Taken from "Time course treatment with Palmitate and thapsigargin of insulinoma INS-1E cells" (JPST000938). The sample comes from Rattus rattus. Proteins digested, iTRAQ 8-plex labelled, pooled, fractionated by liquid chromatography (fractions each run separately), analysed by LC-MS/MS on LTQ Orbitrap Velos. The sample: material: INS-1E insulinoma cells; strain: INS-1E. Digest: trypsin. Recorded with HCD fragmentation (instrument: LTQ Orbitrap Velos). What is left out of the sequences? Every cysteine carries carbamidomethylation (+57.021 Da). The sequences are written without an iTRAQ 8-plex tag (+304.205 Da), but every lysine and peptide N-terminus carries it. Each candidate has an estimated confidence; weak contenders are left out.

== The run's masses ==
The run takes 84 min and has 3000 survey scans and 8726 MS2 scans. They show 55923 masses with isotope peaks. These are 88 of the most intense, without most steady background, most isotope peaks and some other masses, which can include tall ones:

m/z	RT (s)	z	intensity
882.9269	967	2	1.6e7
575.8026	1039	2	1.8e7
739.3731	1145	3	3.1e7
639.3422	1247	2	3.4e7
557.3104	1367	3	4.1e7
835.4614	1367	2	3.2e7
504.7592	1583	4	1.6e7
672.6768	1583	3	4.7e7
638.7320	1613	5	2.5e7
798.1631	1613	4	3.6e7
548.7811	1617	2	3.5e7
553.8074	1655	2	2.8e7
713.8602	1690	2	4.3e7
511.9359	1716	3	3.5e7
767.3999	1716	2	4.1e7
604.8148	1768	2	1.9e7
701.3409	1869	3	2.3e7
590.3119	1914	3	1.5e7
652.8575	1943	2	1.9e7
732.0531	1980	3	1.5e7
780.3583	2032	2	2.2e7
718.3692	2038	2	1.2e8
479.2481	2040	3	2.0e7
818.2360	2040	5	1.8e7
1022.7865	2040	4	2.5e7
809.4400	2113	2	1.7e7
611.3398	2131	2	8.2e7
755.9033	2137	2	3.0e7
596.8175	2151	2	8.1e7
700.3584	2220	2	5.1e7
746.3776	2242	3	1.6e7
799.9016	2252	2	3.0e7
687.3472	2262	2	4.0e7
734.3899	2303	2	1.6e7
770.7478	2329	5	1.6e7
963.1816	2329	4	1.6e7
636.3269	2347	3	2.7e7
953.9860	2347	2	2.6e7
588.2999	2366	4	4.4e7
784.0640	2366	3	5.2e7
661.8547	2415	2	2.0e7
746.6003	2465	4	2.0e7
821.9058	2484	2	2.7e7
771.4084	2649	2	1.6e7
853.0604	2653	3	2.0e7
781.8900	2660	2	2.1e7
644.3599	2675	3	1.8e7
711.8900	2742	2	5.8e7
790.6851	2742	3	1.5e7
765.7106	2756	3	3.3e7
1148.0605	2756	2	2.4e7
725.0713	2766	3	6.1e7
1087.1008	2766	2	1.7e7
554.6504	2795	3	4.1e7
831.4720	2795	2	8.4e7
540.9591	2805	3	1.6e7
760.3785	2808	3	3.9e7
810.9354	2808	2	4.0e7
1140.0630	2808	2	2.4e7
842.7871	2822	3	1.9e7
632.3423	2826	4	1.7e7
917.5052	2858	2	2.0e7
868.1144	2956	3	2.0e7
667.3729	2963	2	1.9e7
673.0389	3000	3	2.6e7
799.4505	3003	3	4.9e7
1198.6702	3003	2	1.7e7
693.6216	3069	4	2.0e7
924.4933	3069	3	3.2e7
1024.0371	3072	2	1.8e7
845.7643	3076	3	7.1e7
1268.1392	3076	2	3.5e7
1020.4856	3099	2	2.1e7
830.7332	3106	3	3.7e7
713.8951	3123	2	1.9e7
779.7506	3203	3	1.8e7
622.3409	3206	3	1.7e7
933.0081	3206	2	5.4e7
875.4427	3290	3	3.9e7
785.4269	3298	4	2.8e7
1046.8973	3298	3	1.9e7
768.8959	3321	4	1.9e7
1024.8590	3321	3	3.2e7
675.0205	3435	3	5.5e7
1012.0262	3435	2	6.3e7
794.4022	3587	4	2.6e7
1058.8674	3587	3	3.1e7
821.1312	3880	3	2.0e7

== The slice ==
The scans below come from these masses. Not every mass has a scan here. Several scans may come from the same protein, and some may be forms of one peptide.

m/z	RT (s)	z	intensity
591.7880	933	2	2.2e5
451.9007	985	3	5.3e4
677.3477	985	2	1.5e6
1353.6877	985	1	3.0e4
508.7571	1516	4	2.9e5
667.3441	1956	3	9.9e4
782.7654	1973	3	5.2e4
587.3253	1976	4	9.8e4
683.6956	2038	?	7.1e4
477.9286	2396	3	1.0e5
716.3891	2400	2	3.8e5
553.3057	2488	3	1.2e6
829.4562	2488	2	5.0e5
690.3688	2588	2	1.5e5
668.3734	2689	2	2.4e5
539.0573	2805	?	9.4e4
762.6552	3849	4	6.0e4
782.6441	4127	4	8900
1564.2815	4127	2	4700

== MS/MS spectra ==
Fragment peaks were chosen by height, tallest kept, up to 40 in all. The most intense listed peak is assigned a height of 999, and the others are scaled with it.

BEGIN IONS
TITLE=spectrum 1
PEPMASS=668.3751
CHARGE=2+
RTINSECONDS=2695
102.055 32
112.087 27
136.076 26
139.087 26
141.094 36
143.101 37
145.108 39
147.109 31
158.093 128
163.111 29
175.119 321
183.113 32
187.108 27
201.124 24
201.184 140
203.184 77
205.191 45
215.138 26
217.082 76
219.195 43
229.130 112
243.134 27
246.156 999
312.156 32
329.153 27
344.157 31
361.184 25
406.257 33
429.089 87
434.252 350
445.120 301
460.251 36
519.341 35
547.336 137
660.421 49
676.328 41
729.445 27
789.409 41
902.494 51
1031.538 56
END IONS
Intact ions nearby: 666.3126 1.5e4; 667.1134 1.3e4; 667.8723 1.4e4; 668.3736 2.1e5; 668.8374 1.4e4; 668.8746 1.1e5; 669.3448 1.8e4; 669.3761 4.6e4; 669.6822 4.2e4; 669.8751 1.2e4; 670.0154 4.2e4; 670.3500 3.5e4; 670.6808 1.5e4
Peak assignments: y1 at 175.12, y2 at 246.16, y3 at 361.18, y4 at 460.25, y6 at 676.33, y7 at 789.41, y8 at 902.49, b1 at 434.25, b2 at 547.34, b3 at 660.42, y1-NH3 at 158.09, y2-NH3 at 229.13, y3-NH3 at 344.16, b4-H2O at 729.45, a1 at 406.26, a2 at 519.34, internal-LS-H2O at 183.11, internal-LS at 201.12, internal-SE at 217.08, Imm-E at 102.06, Imm-R-NH3 at 112.09
Interpretation: ELLSEVDAR
Certainty: 99%
Could also be: none close

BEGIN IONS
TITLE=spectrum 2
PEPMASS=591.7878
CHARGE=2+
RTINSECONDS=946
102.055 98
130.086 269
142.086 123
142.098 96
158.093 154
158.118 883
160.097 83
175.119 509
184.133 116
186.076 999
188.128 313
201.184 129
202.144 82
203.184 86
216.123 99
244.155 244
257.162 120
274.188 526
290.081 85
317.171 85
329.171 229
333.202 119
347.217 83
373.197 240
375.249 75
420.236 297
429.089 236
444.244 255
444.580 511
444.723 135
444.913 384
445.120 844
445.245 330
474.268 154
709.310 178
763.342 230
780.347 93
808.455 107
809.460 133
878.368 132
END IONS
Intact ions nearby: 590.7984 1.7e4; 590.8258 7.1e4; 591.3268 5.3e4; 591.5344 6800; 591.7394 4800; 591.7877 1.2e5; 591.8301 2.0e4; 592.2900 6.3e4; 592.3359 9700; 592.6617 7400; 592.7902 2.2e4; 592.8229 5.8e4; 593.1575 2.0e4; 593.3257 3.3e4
Peak assignments: y1 at 175.12, y2 at 274.19, y4 at 474.27, y6 at 763.34, b1 at 420.24, b3 at 709.31, b4 at 780.35, y1-NH3 at 158.09, y2-NH3 at 257.16, Imm-E at 102.06
Interpretation: DCEAEVR
Certainty: 99%
Could also be: none close

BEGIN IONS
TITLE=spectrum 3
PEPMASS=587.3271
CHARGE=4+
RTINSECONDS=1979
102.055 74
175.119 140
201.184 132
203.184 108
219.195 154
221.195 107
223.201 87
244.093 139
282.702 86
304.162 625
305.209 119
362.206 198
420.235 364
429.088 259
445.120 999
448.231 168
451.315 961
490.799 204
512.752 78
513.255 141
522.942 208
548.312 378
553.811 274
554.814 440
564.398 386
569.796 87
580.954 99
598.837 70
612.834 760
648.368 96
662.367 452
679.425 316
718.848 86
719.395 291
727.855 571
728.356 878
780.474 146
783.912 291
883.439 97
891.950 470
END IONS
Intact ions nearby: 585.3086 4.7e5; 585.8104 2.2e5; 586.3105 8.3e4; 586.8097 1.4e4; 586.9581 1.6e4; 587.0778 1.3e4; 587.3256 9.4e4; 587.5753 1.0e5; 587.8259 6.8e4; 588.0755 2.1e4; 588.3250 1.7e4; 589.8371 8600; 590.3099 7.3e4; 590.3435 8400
Peak assignments: y1 at 451.32, y2 at 564.40, y2^2+ at 282.70, y3 at 679.43, y4 at 780.47, b1 at 420.24, b3^2+ at 490.80, b5^2+ at 612.83, b6^2+ at 662.37, b7^2+ at 719.40, b8^2+ at 783.91, b10^2+ at 891.95, b10-NH3^2+ at 883.44, internal-NE at 244.09, Imm-E at 102.06, whole tag at 305.21
Interpretation: N(+0.98)QKDEVNETDLK
Certainty: 98%
Could also be: none close

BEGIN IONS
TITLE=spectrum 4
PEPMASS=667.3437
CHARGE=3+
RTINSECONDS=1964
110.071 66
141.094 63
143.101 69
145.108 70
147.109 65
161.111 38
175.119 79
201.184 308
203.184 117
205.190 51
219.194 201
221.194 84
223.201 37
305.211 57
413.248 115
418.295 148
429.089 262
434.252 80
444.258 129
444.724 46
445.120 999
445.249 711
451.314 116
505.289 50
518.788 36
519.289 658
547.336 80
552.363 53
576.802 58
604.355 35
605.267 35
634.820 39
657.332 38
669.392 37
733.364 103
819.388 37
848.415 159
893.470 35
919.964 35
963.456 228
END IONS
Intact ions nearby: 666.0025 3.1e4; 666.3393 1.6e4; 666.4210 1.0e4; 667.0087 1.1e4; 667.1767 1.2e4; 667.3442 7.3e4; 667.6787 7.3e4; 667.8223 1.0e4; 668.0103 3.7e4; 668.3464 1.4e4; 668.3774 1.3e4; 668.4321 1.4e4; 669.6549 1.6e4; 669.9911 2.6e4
Peak assignments: y1 at 451.31, y3 at 669.39, y4^2+ at 413.25, y6^2+ at 519.29, y7^2+ at 576.80, b1 at 418.30, b2 at 547.34, b3 at 604.36, b6 at 963.46, whole tag at 305.21
Interpretation: LEGEDDPDRSMK
Certainty: 99%
Could also be: none close

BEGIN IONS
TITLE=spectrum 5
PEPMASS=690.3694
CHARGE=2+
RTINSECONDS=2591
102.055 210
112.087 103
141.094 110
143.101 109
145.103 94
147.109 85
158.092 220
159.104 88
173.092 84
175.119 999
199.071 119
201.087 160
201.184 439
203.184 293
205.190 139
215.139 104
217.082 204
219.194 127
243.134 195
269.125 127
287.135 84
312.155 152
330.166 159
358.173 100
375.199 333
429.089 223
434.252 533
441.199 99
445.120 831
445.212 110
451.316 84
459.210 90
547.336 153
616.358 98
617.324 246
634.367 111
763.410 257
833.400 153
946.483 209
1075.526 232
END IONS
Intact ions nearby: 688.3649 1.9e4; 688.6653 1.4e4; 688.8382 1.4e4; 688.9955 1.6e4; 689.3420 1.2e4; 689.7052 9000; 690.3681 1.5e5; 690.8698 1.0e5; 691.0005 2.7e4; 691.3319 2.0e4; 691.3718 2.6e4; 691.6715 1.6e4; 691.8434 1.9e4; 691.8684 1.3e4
Peak assignments: y1 at 175.12, y3 at 375.20, y5 at 617.32, y7 at 833.40, y8 at 946.48, b1 at 434.25, b2 at 547.34, b3 at 634.37, b4 at 763.41, y1-NH3 at 158.09, y2-NH3 at 287.14, y3-NH3 at 358.17, b3-H2O at 616.36, internal-EA-CO at 173.09, internal-SE-H2O at 199.07, internal-EA at 201.09, internal-EL-CO at 215.14, internal-SE at 217.08, internal-EL at 243.13, internal-LSE-H2O at 312.16, internal-LSE at 330.17, internal-SELE at 459.21, Imm-E at 102.06, Imm-R-NH3 at 112.09
Interpretation: ELSELEAER
Certainty: 99%
Could also be: none close

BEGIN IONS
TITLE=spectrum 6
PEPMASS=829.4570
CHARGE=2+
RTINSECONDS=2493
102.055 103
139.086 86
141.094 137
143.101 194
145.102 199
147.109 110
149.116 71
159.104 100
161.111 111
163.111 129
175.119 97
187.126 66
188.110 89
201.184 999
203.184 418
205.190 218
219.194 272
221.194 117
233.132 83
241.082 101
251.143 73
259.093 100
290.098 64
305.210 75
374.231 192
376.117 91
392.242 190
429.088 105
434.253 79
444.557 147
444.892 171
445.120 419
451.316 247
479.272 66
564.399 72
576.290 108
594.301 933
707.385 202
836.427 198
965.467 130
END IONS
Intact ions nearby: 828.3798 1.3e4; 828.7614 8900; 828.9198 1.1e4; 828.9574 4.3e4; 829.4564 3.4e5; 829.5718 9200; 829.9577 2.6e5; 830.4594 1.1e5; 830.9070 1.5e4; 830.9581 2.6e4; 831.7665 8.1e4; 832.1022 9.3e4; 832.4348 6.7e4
Peak assignments: y1 at 451.32, y2 at 564.40, b1 at 392.24, b2 at 479.27, b3 at 594.30, b4 at 707.39, b5 at 836.43, b6 at 965.47, b3-H2O at 576.29, Imm-E at 102.06, whole tag at 305.21
Interpretation: SSDLEEELK
Certainty: 99%
Could also be: none close

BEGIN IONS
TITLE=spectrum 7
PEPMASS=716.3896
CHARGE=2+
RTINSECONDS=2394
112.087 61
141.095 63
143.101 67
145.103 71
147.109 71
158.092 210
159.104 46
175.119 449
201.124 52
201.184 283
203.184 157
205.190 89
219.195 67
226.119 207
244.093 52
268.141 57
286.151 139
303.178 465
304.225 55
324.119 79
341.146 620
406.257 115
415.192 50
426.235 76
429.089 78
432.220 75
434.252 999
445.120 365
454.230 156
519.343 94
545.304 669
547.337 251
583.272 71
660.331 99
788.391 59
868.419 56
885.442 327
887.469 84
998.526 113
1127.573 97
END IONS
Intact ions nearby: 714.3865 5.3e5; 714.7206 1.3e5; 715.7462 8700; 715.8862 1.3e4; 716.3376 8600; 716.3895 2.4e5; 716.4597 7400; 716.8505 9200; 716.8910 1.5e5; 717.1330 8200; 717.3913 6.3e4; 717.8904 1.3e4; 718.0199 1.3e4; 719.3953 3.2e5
Peak assignments: y1 at 175.12, y3 at 303.18, y4 at 432.22, y5 at 545.30, y6 at 660.33, y7 at 788.39, y8 at 885.44, y9 at 998.53, b1 at 434.25, b2 at 547.34, b5 at 887.47, y1-NH3 at 158.09, y3-NH3 at 286.15, y4-NH3 at 415.19, y8-NH3 at 868.42, a1 at 406.26, a2 at 519.34, internal-PQ at 226.12, internal-QD at 244.09, internal-PQD at 341.15, internal-LPQD at 454.23, internal-PQDLE at 583.27, Imm-R-NH3 at 112.09
Interpretation: ELPQDLEGAR
Certainty: 99%
Could also be: none close

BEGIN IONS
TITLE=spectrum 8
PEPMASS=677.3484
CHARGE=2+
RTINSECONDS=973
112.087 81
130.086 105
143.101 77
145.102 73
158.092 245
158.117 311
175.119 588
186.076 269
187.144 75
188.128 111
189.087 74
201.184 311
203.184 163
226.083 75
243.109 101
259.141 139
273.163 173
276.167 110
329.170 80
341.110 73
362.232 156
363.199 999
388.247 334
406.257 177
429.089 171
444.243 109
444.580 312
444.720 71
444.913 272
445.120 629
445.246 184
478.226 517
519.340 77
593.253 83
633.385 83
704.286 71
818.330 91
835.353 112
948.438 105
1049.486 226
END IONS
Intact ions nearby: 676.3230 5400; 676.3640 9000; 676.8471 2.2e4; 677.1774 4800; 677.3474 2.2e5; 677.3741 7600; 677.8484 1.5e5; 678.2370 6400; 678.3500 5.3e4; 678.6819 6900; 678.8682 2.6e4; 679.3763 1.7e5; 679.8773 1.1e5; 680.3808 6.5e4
Peak assignments: y1 at 175.12, y2 at 276.17, y3 at 363.20, y4 at 478.23, y5 at 593.25, y7 at 835.35, y8 at 948.44, b1 at 406.26, b2 at 519.34, b3 at 633.39, y1-NH3 at 158.09, y2-NH3 at 259.14, y6-NH3 at 704.29, y7-NH3 at 818.33, internal-ST at 189.09, internal-NQ at 243.11, Imm-R-NH3 at 112.09
Interpretation: TLNQDDSTR
Certainty: 99%
Could also be: none close

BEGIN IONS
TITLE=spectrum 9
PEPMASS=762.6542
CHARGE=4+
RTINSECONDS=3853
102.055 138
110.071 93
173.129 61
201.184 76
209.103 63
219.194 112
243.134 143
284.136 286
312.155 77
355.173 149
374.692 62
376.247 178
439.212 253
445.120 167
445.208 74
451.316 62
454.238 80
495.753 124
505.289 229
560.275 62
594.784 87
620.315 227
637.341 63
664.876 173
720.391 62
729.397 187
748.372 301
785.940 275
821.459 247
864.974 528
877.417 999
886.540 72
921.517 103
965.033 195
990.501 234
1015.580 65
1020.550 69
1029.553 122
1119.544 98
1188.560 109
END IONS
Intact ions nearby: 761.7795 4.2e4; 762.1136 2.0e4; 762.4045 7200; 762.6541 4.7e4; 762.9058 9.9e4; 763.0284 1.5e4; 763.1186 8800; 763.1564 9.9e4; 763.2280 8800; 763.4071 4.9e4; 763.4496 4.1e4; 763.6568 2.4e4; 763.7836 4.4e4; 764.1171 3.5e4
Peak assignments: y2 at 284.14, y3 at 355.17, y4 at 454.24, y5 at 886.54, y6 at 1015.58, y9^2+ at 664.88, y10^2+ at 729.40, y11^2+ at 785.94, y12^2+ at 821.46, y13^2+ at 864.97, y14^2+ at 921.52, y15^2+ at 965.03, y16^2+ at 1029.55, b1 at 376.25, b2 at 505.29, b3 at 620.32, b4 at 748.37, b5 at 877.42, b6 at 990.50, b7 at 1119.54, y10-H2O^2+ at 720.39, y16-H2O^2+ at 1020.55, b8-H2O at 1188.56, internal-AH at 209.10, internal-EL at 243.13, Imm-E at 102.06, Imm-H at 110.07
Interpretation: AEDQELESLSAIEAELEKVAHQ
Certainty: 99%
Could also be: none close

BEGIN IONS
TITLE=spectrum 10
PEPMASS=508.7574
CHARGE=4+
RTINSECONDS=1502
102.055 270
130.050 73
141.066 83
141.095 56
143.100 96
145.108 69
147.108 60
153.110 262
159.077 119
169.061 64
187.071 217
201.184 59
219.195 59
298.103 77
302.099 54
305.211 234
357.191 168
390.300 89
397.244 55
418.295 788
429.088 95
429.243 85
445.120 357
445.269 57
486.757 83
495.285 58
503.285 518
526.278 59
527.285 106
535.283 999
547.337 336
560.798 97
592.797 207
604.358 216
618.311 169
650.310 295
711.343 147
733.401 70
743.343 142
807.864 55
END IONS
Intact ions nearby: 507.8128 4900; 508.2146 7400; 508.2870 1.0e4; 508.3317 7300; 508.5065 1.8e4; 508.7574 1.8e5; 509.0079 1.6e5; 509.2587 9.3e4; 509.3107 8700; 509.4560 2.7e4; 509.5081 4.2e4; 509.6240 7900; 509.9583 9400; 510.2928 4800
Against scan 4, the neutral mass is about 31.99 Da heavier. Shared peaks include that scan's b1, b2 and b3. Moved by the same mass, divided by the ion's charge: that scan's y4^2+ to 429.24, y6^2+ to 535.28, y7^2+ to 592.80.
Peak assignments: y4^2+ at 429.24, y5^2+ at 486.76, y6^2+ at 535.28, y6^3+ at 357.19, y7^2+ at 592.80, y8^2+ at 650.31, y10^2+ at 743.34, y11^2+ at 807.86, b1 at 418.30, b2 at 547.34, b3 at 604.36, b4 at 733.40, y6-H2O^2+ at 526.28, a1 at 390.30, internal-EG-CO at 159.08, internal-EG-H2O at 169.06, internal-EG at 187.07, internal-GED at 302.10, Imm-E at 102.06, whole tag at 305.21
Interpretation: LEGEDDPDRSM(+31.99)K
Certainty: 90%
Could also be: none close

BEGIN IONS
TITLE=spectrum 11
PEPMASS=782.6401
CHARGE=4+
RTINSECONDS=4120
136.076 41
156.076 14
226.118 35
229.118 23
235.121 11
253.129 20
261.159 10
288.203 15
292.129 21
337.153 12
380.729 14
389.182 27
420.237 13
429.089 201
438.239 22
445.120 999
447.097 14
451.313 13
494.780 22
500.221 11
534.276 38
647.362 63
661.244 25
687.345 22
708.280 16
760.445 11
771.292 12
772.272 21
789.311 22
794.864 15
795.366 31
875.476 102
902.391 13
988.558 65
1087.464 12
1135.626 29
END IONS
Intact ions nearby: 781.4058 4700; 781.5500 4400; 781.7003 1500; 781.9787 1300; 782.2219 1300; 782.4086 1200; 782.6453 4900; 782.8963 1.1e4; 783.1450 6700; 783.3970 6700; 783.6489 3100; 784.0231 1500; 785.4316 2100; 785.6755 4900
Peak assignments: y1 at 156.08, y2 at 253.13, y5 at 661.24, y6 at 789.31, y7 at 902.39, y9 at 1087.46, y13^2+ at 794.86, b1 at 420.24, b2 at 534.28, b3 at 647.36, b4 at 760.45, b5 at 875.48, b6 at 988.56, b7 at 1135.63, y2-H2O at 235.12, y6-H2O at 771.29, y6-NH3 at 772.27, internal-YQP at 389.18, internal-PQYLNA at 687.35, Imm-Y at 136.08
Interpretation: DNIIDLFLYQPQYLNAIQTM(+15.99)CPH
Certainty: 99%
Could also be: none close

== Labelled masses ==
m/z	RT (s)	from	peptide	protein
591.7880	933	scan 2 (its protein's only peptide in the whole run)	DCEAEVR	Ppp2r1b (rests on one peptide)
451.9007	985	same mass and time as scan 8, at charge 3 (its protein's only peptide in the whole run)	TLNQDDSTR	Sp110 (rests on one peptide)
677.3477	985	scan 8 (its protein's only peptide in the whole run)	TLNQDDSTR	Sp110 (rests on one peptide)
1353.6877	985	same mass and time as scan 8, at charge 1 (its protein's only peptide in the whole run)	TLNQDDSTR	Sp110 (rests on one peptide)
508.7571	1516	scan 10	LEGEDDPDRSM(+31.99)K	Chga
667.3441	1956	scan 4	LEGEDDPDRSMK	Chga
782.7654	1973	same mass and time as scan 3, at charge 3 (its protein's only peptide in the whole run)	N(+0.98)QKDEVNETDLK	Slc3a2 (rests on one peptide)
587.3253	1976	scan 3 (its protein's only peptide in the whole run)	N(+0.98)QKDEVNETDLK	Slc3a2 (rests on one peptide)
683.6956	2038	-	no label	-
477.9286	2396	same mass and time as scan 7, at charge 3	ELPQDLEGAR	Trio
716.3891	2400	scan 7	ELPQDLEGAR	Trio
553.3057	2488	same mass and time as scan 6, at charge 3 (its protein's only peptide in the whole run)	SSDLEEELK	Tpm4 (rests on one peptide)
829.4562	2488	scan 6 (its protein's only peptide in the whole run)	SSDLEEELK	Tpm4 (rests on one peptide)
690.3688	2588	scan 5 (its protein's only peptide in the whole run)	ELSELEAER	Ccdc88c (rests on one peptide)
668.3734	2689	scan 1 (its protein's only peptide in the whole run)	ELLSEVDAR	Sh2d3c (rests on one peptide)
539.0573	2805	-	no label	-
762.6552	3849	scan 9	AEDQELESLSAIEAELEKVAHQ	Chga
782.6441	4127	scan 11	DNIIDLFLYQPQYLNAIQTM(+15.99)CPH	Eif3e
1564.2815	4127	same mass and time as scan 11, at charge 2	DNIIDLFLYQPQYLNAIQTM(+15.99)CPH	Eif3e

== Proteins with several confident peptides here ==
- Scans 4, 9 and 10: 2 peptides of Chromogranin-A (Chga, P10354, Rattus norvegicus). These scans cover residues 377-388 and 438-459 of its 466 residues.